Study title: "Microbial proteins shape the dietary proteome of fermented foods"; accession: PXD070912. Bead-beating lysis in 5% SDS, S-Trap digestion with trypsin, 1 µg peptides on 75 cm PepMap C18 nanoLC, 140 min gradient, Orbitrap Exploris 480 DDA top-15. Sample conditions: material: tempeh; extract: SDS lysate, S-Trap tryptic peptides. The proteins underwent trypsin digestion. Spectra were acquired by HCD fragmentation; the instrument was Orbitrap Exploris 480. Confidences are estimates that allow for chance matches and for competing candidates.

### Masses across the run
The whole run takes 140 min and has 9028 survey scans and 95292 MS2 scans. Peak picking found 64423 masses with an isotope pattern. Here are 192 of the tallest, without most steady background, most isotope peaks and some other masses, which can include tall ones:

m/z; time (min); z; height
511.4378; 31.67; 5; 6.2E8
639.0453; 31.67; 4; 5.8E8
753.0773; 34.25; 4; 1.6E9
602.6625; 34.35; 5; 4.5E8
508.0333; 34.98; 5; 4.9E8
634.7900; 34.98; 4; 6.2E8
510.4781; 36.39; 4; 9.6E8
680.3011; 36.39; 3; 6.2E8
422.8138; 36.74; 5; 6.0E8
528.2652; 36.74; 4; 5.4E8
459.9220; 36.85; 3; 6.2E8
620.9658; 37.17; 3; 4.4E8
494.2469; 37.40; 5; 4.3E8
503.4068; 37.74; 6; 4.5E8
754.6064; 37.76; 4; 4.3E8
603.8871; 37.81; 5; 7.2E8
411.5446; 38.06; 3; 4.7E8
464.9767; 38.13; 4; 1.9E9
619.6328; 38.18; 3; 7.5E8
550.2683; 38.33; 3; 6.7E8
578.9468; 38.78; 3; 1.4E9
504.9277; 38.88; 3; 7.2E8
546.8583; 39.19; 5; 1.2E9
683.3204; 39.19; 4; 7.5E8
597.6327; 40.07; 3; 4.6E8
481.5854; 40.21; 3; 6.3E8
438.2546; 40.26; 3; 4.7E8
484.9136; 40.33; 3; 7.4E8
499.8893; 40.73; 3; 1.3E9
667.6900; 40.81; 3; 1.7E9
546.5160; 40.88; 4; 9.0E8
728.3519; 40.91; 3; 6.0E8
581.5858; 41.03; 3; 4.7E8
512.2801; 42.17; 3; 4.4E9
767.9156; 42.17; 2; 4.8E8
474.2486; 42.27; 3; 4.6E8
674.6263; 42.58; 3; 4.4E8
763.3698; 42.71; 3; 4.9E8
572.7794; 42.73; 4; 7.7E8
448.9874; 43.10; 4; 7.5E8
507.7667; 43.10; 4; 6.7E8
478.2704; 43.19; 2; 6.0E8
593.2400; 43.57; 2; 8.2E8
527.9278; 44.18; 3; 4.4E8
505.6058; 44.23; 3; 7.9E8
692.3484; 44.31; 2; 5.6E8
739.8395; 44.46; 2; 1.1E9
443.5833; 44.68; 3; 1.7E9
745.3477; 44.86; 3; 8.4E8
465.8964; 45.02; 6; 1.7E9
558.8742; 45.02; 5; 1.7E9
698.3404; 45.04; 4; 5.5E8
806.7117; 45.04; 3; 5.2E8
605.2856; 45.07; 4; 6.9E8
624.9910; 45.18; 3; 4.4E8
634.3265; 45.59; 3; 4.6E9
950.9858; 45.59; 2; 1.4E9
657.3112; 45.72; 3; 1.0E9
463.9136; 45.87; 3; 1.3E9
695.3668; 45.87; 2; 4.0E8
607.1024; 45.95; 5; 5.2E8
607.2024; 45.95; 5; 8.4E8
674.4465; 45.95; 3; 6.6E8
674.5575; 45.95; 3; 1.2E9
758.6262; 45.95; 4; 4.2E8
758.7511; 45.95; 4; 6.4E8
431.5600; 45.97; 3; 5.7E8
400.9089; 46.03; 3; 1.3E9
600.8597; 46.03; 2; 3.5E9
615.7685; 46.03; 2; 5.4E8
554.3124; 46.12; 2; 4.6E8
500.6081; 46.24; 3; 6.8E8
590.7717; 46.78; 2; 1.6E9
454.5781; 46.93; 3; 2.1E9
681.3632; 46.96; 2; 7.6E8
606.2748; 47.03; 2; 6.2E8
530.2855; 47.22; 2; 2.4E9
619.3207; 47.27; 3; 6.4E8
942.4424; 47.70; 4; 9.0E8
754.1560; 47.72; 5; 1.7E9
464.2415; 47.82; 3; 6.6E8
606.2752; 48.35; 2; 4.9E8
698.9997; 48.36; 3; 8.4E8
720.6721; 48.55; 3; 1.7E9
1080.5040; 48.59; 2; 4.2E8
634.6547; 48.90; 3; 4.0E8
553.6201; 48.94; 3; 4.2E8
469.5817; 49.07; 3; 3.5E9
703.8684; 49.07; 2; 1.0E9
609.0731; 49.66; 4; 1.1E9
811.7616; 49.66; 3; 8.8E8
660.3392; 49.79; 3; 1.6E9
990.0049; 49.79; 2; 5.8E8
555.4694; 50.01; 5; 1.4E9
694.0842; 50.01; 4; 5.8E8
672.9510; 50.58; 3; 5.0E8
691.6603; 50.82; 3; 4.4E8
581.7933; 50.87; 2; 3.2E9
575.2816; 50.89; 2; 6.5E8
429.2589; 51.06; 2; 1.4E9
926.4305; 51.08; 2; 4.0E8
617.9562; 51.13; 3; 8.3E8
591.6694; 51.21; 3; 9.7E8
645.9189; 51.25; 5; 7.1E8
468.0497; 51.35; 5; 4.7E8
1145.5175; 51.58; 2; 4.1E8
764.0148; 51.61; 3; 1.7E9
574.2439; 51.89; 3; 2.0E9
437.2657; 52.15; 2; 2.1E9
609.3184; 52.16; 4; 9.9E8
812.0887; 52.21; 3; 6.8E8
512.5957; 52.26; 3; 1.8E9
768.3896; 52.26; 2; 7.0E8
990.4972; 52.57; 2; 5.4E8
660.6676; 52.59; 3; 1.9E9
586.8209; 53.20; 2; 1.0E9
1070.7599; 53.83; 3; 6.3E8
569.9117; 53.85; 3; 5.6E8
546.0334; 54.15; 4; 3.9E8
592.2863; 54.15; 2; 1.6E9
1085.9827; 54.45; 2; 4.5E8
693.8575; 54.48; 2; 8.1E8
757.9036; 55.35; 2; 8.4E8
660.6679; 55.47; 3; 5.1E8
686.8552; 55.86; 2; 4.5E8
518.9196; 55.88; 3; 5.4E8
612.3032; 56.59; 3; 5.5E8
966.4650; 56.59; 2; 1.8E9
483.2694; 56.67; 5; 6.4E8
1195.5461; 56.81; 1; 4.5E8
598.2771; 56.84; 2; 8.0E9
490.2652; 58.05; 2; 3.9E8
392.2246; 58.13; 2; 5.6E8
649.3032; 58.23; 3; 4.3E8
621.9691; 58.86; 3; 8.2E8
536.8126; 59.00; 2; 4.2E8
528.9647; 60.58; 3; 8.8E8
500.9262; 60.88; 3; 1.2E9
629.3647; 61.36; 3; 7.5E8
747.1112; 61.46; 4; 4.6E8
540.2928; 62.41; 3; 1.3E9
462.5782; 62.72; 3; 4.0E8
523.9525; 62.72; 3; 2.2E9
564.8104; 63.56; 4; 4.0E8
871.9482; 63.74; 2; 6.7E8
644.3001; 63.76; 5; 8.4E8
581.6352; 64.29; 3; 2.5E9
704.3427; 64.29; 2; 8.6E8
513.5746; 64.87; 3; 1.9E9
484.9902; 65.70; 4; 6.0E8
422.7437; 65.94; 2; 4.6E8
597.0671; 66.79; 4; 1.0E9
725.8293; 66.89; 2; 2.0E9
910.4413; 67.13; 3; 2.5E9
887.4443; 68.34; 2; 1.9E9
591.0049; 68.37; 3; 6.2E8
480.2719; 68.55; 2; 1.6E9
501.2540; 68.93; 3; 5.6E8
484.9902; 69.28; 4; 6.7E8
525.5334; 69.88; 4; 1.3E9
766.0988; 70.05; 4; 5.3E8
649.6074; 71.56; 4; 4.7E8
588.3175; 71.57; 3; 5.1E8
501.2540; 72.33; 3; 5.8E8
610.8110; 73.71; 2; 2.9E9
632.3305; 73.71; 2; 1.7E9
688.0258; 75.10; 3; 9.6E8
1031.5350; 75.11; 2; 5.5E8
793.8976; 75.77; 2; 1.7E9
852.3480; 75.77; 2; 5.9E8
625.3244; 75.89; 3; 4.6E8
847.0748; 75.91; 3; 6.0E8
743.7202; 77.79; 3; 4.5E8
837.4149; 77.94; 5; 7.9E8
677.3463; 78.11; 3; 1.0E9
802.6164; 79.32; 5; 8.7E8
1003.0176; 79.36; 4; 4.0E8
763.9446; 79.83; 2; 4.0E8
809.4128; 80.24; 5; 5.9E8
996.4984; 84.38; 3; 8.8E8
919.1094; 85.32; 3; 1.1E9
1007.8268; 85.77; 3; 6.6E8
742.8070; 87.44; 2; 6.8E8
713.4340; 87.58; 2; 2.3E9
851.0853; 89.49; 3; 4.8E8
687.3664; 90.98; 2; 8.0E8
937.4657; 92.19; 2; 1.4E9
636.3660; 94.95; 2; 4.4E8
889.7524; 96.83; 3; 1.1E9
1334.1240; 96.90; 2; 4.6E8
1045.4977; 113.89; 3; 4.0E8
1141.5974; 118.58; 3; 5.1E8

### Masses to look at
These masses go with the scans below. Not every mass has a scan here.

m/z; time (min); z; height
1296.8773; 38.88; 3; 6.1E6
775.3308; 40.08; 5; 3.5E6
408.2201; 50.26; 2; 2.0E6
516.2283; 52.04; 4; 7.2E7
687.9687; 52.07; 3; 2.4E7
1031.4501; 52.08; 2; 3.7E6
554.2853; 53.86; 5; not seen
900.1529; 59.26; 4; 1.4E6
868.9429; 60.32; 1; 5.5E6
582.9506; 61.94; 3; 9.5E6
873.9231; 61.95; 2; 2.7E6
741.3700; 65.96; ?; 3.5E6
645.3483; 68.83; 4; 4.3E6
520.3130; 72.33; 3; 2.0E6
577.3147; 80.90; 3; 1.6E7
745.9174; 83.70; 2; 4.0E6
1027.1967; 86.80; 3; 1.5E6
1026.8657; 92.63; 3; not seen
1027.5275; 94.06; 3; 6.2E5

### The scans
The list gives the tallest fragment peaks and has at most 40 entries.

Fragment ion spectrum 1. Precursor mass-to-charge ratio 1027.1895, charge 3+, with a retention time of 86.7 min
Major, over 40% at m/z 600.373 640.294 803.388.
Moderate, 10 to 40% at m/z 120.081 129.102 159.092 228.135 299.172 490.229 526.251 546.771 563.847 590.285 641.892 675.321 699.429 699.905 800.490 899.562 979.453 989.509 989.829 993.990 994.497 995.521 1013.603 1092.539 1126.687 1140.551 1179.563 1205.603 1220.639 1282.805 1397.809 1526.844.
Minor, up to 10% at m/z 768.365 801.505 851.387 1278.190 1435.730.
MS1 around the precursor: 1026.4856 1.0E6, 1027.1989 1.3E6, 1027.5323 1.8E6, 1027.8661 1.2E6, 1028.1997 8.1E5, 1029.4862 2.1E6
Candidate: LPEDANPNQISC(+57.02)TLEN(+0.98)GVLNVTVPKVEK (0.90); else PLEDANPNQISC(+57.02)TLEN(+0.98)GVLNVTVPKVEK (0.10)
Identified fragments for the first candidate: 129.102 y1-18, 228.135 internal LN, 526.251 b5, 563.847 y10^2, 600.373 y5, 640.294 b6, 641.892 y12^2, 699.429 y6, 800.490 y7, 851.387 b8, 899.562 y8, 979.453 b9, 1013.603 y9, 1092.539 b10, 1126.687 y10, 1179.563 b11, 1220.639 y22^2, 1397.809 y13, 1526.844 y14

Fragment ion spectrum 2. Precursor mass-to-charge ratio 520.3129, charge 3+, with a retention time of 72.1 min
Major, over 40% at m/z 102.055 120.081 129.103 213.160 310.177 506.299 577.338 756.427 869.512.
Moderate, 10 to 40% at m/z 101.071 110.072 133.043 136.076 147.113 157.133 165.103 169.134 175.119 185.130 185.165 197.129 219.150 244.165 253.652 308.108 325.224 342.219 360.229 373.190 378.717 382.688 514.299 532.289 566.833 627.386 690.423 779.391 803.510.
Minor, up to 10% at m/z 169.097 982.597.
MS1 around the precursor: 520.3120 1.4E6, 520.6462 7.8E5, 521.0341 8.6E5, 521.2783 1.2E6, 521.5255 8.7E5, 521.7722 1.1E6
Candidate: KLGSQIEILAPVKY (0.99)
Identified fragments: 101.071 Imm-Q, 102.055 Imm-E, 136.076 Imm-Y, 157.133 internal LA-28, 169.097 internal AP, 169.134 internal PV-28, 185.130 internal LA, 197.129 internal PV, 253.652 y4^2, 310.177 y2, 325.224 internal PVK, 378.717 b7^2, 506.299 y4, 514.299 b5, 577.338 y5, 627.386 b6, 690.423 y6, 756.427 b7, 803.510 y7, 869.512 b8, 982.597 b9

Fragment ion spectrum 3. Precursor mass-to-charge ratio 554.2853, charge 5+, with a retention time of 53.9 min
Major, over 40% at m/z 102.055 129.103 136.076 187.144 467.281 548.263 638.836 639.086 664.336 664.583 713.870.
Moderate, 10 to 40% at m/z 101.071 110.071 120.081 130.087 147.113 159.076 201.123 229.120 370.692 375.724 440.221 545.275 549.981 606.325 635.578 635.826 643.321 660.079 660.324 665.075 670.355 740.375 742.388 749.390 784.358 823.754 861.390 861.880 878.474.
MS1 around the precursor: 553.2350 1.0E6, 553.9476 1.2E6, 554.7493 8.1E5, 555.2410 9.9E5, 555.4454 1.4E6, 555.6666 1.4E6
Candidate: IDANEEKNKDLASQYDVRGYPTIK (0.90)
Identified fragments: 101.071 Imm-Q, 102.055 Imm-E, 129.103 y1-18, 130.087 y1-17, 136.076 Imm-Y, 147.113 y1, 201.123 a2, 229.120 b2, 467.281 y8^2, 606.325 y10^2, 635.826 b11^2, 670.355 y11^2, 713.870 y12^2, 742.388 y19^3, 749.390 y13^2

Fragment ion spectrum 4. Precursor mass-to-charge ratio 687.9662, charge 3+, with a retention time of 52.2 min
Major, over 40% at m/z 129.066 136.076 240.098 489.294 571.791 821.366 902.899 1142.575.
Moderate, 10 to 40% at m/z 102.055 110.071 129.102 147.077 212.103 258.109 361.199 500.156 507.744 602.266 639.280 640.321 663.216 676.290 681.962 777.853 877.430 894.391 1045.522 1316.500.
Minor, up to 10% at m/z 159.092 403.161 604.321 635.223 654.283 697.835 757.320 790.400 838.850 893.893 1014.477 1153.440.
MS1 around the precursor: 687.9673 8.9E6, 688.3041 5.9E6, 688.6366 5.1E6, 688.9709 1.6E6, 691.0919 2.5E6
Candidate: EQYSC(+57.02)DHPPASWDWRK (0.99)
Identified fragments: 102.055 a1, 110.071 Imm-H, 129.102 y1-18, 136.076 Imm-Y, 159.092 Imm-W, 240.098 b2-18, 258.109 b2, 403.161 b3-18, 489.294 y3, 500.156 internal SC(+57.02)DH, 571.791 y9^2, 602.266 y14^3, 604.321 y4, 640.321 y10^2, 681.962 prec-18^3, 697.835 y11^2, 777.853 y12^2, 790.400 y5, 821.366 y13^2, 877.430 y6, 893.893 y14-18^2, 894.391 y14-17^2, 902.899 y14^2, 1045.522 y8, 1142.575 y9

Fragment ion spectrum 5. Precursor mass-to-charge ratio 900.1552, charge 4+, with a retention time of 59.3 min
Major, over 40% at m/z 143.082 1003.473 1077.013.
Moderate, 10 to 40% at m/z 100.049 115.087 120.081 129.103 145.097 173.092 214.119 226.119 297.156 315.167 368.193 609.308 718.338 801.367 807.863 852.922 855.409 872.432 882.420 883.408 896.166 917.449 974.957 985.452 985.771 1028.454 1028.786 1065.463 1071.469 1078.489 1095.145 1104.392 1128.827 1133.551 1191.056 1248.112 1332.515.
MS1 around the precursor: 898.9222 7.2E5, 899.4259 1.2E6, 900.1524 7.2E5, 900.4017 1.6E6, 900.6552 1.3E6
Candidate: AAATAEEDDDDLDLFGDETEEDKKAAEEREAAK (0.99)
Identified fragments: 115.087 a2, 120.081 Imm-F, 129.103 y1-18, 143.082 b2, 145.097 y3^2, 173.092 internal AT, 214.119 b3, 297.156 b4-18, 315.167 b4, 368.193 y10^3, 718.338 y19^3, 852.922 y15^2, 917.449 y16^2, 974.957 y17^2, 985.452 y26^3, 1003.473 y18^2, 1028.454 y27^3, 1028.786 y27^3 isotope, 1071.469 y28^3, 1077.013 y19^2, 1095.145 y29^3, 1104.392 b11, 1128.827 y30^3, 1133.551 y20^2, 1191.056 y21^2, 1332.515 b13

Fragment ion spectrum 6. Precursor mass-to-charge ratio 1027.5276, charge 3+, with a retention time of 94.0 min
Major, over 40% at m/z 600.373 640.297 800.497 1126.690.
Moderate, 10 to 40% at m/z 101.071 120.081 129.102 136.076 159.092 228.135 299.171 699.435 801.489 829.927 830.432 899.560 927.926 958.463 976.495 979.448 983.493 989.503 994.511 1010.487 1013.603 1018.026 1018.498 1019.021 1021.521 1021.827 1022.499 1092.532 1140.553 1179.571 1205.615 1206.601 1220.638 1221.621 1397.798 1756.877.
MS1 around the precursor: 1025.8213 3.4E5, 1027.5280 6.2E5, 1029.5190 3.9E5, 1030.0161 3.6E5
Candidate: LPEDANPNQISC(+57.02)TLEN(+0.98)GVLNVTVPKVEK selected as M+1 (0.90)
Identified fragments: 101.071 Imm-Q, 129.102 y1-18, 228.135 internal LN, 600.373 y5, 640.297 b6, 699.435 y6, 800.497 y7, 899.560 y8, 979.448 b9, 989.503 y27^3, 994.511 y18^2, 1013.603 y9, 1021.521 prec-17^3, 1092.532 b10, 1126.690 y10, 1179.571 b11, 1220.638 y22^2, 1397.798 y13

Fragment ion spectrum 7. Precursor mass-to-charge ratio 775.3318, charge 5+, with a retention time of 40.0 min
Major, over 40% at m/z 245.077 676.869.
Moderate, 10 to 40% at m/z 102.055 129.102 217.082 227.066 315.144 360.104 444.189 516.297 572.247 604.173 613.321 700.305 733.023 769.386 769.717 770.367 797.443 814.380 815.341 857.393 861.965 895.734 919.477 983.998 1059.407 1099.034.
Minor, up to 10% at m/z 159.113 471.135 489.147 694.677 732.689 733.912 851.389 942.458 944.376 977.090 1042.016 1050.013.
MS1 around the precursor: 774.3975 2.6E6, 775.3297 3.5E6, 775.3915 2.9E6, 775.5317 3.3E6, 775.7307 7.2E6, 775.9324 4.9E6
Candidate: WQEQQDEDEDEDEDDEDEQIPSHPPRRPSHGK (0.99)
Identified fragments: 102.055 Imm-E, 129.102 y1-18, 217.082 internal DE-28, 227.066 internal DE-18, 245.077 internal DE, 315.144 b2, 360.104 internal DED, 444.189 b3, 489.147 internal DEDE, 516.297 y9^2, 572.247 b4, 613.321 y16^3, 676.869 y12^2, 694.677 y18^3, 700.305 b5, 733.023 y19^3, 797.443 y14^2, 814.380 y21^3, 815.341 b6, 857.393 y22^3, 861.965 y15^2, 895.734 y23^3, 919.477 y16^2, 944.376 b7, 977.090 y25^3, 983.998 y17^2, 1059.407 b8, 1099.034 y19^2

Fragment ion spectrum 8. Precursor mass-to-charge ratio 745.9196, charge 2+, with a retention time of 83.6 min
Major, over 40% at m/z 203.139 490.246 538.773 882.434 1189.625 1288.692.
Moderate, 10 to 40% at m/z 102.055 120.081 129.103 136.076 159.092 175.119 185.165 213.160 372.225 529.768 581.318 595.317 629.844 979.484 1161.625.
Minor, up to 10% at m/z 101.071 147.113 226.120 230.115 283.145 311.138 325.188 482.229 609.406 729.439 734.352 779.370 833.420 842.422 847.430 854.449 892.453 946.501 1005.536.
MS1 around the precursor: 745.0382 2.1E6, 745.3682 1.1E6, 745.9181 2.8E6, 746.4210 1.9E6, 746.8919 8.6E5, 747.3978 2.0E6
Candidate: AASILSSHDPPIVLA (0.85); else anything else (0.15)
Identified fragments: 185.165 internal IV-28, 203.139 y2, 213.160 internal IV, 230.115 b3, 325.188 b4-18, 490.246 b10^2, 529.768 b11-18^2, 538.773 b11^2, 595.317 b12^2, 882.434 b9, 979.484 b10, 1161.625 a12, 1189.625 b12, 1288.692 b13

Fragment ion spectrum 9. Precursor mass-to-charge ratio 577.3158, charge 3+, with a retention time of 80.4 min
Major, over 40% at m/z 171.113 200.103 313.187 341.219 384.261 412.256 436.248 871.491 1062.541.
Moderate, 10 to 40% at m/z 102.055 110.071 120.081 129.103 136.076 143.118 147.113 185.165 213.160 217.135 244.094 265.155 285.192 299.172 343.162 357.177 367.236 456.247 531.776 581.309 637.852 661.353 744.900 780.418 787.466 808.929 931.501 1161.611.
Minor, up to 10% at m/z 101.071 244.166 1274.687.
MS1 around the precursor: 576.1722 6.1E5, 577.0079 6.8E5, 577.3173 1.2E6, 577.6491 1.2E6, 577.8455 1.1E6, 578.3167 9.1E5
Candidate: LGADVLVMGSHGYGLIK (0.99)
Identified fragments: 110.071 Imm-H, 129.103 y1-18, 136.076 Imm-Y, 143.118 a2, 147.113 y1, 171.113 b2, 244.094 internal GAD, 343.162 internal GADV, 357.177 b4, 456.247 b5, 531.776 y10^2, 581.309 y11^2, 637.852 y12^2, 744.900 y14^2, 780.418 y15^2, 808.929 y16^2, 931.501 y9, 1062.541 y10, 1161.611 y11, 1274.687 y12

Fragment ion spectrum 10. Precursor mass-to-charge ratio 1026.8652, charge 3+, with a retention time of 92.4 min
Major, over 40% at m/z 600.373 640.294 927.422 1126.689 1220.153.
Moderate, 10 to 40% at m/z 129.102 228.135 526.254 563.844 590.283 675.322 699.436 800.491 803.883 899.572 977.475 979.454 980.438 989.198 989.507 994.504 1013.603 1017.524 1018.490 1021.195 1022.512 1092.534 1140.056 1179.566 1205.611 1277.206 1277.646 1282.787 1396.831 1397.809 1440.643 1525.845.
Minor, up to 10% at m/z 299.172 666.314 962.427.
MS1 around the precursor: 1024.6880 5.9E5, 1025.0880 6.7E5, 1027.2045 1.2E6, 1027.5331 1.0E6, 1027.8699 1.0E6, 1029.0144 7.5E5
Relative to scan 1, the neutral mass is about 0.97 Da lighter. The peaks in common include scan 1's b11, y5, y6, y7, y8, y9, y10 and y10^2. Shifted by that mass, divided by the ion's charge: scan 1's y13 to 1396.831, y14 to 1525.845, y22^2 to 1220.153.
Candidate: LPEDANPNQISC(+57.02)TLENGVLNVTVPKVEK (0.90); else PLEDANPNQISC(+57.02)TLENGVLNVTVPKVEK (0.05)
Identified fragments for the first candidate: 129.102 y1-18, 228.135 internal LN, 526.254 b5, 563.844 y10^2, 600.373 y5, 640.294 b6, 699.436 y6, 800.491 y7, 899.572 y8, 962.427 b9-17, 979.454 b9, 1013.603 y9, 1021.195 prec-17^3, 1092.534 b10, 1126.689 y10, 1179.566 b11, 1220.153 y22^2, 1282.787 y12, 1396.831 y13, 1440.643 b13, 1525.845 y14

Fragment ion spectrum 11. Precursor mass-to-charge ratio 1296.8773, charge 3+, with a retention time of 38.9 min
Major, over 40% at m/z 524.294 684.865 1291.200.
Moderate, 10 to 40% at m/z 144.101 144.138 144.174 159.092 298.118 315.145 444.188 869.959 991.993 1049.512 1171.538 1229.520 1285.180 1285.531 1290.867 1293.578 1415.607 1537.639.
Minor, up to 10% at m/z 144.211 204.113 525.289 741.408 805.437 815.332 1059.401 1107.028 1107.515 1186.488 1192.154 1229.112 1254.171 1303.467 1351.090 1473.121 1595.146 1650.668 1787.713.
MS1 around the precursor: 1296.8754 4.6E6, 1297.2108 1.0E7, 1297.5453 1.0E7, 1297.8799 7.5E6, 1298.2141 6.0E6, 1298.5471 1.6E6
Candidate: WQEQQDEDEDEDEDDEDEQIPSHPP(+15.99)RRPSHGK (0.20); else WQEQQDEDEDEDEDDEDEQIPSHP(+15.99)PRRPSHGK (0.20); else WQEQQDEDEDEDEDDEDEQIPSHPPRRP(+15.99)SHGK (0.20); else WQEQQDEDEDEDEDDEDEQIPSHPPRRPSH(+15.99)GK (0.15); else anything else (0.25)
Identified fragments for the first candidate: 159.092 Imm-W, 298.118 b2-17, 315.145 b2, 444.188 b3, 524.294 y9^2, 684.865 y12^2, 741.408 y13^2, 805.437 y14^2, 815.332 b6, 869.959 y15^2, 991.993 y17^2, 1049.512 y18^2, 1059.401 b8, 1107.028 y19^2, 1171.538 y20^2, 1192.154 y30^3, 1290.867 prec-18^3, 1291.200 prec-17^3, 1293.578 y22^2, 1303.467 b10, 1351.090 y23^2, 1415.607 y24^2, 1473.121 y25^2, 1537.639 y26^2, 1595.146 y27^2, 1650.668 y28-17^2

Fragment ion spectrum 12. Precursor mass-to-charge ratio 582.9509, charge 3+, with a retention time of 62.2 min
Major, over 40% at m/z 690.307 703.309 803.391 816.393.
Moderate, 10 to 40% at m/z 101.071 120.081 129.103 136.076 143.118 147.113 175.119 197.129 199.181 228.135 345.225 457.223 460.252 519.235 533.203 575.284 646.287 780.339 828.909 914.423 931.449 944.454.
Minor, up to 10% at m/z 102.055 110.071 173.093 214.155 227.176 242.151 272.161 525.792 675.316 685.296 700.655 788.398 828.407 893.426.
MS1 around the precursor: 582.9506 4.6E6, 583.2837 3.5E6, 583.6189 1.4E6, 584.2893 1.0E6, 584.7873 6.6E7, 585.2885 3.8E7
Candidate: KC(+57.02)EDIGIQIDDDGIR (0.99)
Identified fragments: 101.071 Imm-Q, 102.055 Imm-E, 175.119 y1, 214.155 internal IQ-28, 242.151 internal IQ, 345.225 y3, 457.223 y8-18^2, 460.252 y4, 533.203 b4, 575.284 y5, 646.287 b5, 675.316 a6, 685.296 b6-18, 690.307 y6, 703.309 b6, 788.398 a7, 803.391 y7, 816.393 b7, 914.423 y8-17, 931.449 y8, 944.454 b8

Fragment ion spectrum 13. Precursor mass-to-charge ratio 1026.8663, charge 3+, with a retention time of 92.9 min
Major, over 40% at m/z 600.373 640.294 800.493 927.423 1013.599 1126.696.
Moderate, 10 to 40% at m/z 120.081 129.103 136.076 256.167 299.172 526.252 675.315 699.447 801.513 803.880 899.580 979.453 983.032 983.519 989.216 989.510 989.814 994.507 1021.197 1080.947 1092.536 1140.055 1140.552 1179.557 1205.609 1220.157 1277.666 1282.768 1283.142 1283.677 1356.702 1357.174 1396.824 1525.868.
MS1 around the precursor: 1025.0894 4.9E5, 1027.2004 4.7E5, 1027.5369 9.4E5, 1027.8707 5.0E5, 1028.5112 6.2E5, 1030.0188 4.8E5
Same precursor as scan 10 and at about the same time. Recurring here: scan 10's y6, y7, y9, y10, y12, y13, y14 and y22^2.
Candidate: LPEDANPNQISC(+57.02)TLENGVLNVTVPKVEK (0.90)
Identified fragments: 129.103 y1-18, 526.252 b5, 600.373 y5, 640.294 b6, 699.447 y6, 800.493 y7, 979.453 b9, 1013.599 y9, 1021.197 prec-17^3, 1092.536 b10, 1126.696 y10, 1179.557 b11, 1220.157 y22^2, 1282.768 y12, 1396.824 y13, 1525.868 y14

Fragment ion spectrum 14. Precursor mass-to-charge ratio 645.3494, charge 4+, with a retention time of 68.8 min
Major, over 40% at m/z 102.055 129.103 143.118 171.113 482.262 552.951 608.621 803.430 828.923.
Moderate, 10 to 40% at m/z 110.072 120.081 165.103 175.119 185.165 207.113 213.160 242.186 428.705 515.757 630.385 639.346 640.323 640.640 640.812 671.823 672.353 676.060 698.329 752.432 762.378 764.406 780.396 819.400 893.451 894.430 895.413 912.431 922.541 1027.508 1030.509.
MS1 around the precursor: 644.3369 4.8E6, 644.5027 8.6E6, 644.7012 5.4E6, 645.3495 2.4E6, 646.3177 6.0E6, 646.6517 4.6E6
Candidate: AVLKIGPNEPSELSIHENAYGLAR (0.90)
Identified fragments: 102.055 Imm-E, 110.072 Imm-H, 143.118 a2, 171.113 b2, 175.119 y1, 185.165 internal VL-28, 213.160 internal VL, 242.186 internal LK, 515.757 y9^2, 552.951 y15^3, 672.353 y12^2, 764.406 y7, 780.396 y14^2, 803.430 y22^3, 828.923 y15^2, 893.451 y8, 922.541 b9, 1027.508 y19^2, 1030.509 y9

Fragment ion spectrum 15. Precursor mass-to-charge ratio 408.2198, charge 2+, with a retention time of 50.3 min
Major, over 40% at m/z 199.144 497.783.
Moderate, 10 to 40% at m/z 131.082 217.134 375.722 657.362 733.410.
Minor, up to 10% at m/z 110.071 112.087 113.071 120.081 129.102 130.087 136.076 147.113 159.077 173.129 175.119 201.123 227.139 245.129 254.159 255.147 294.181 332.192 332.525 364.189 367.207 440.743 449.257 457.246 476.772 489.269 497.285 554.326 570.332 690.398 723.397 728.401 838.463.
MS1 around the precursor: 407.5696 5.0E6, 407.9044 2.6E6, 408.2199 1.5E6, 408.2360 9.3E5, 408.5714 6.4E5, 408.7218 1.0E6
Candidate: SASLYFK (0.99)
Identified fragments: 120.081 Imm-F, 129.102 y1-18, 130.087 y1-17, 131.082 a2, 136.076 Imm-Y, 147.113 y1, 159.077 b2, 294.181 y2, 364.189 internal SLY, 457.246 y3, 570.332 y4, 657.362 y5, 728.401 y6

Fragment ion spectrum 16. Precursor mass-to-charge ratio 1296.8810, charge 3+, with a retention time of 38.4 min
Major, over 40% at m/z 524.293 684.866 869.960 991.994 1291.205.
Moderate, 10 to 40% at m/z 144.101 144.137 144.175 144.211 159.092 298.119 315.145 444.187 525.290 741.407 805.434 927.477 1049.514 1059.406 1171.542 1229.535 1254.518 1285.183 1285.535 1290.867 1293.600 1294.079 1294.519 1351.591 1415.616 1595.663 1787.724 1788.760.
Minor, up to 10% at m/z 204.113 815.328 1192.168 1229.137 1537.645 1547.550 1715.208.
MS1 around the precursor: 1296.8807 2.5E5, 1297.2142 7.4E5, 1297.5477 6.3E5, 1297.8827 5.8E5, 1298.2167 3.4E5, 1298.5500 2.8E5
Candidate: WQEQQDEDEDEDEDDEDEQIPSHP(+15.99)PRRPSHGK (0.10); else WQEQQDEDEDEDEDDEDEQIPSHPP(+15.99)RRPSHGK (0.10); else WQEQQDEDEDEDEDDEDEQIPSHPPRRP(+15.99)SHGK (0.10); else WQEQQDEDEDEDEDDEDEQIPSHPPRRPSH(+15.99)GK (0.05); else anything else (0.65)
Identified fragments for the first candidate: 159.092 Imm-W, 298.119 b2-17, 315.145 b2, 444.187 b3, 524.293 y9^2, 684.866 y12^2, 741.407 y13^2, 805.434 y14^2, 815.328 b6, 869.960 y15^2, 927.477 y16^2, 991.994 y17^2, 1049.514 y18^2, 1059.406 b8, 1171.542 y20^2, 1192.168 y30^3, 1290.867 prec-18^3, 1291.205 prec-17^3, 1415.616 y24^2, 1537.645 y26^2, 1547.550 b12, 1787.724 y30^2

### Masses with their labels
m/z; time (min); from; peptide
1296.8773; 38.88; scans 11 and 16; WQEQQDEDEDEDEDDEDEQIPSHPP(+15.99)RRPSHGK (only a guess)
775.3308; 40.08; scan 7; WQEQQDEDEDEDEDDEDEQIPSHPPRRPSHGK
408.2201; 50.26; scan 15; SASLYFK
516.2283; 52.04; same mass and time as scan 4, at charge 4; EQYSC(+57.02)DHPPASWDWRK
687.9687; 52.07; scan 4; EQYSC(+57.02)DHPPASWDWRK
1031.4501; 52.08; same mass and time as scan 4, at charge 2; EQYSC(+57.02)DHPPASWDWRK
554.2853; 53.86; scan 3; IDANEEKNKDLASQYDVRGYPTIK
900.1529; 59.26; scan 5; AAATAEEDDDDLDLFGDETEEDKKAAEEREAAK
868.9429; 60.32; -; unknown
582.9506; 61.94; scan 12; KC(+57.02)EDIGIQIDDDGIR
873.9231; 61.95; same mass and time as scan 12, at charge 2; KC(+57.02)EDIGIQIDDDGIR
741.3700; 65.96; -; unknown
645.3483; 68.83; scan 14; AVLKIGPNEPSELSIHENAYGLAR
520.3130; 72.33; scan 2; KLGSQIEILAPVKY
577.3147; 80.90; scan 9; LGADVLVMGSHGYGLIK
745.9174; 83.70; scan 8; AASILSSHDPPIVLA
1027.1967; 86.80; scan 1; LPEDANPNQISC(+57.02)TLEN(+0.98)GVLNVTVPKVEK
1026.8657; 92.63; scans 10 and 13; LPEDANPNQISC(+57.02)TLENGVLNVTVPKVEK
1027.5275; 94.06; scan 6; LPEDANPNQISC(+57.02)TLEN(+0.98)GVLNVTVPKVEK selected as M+1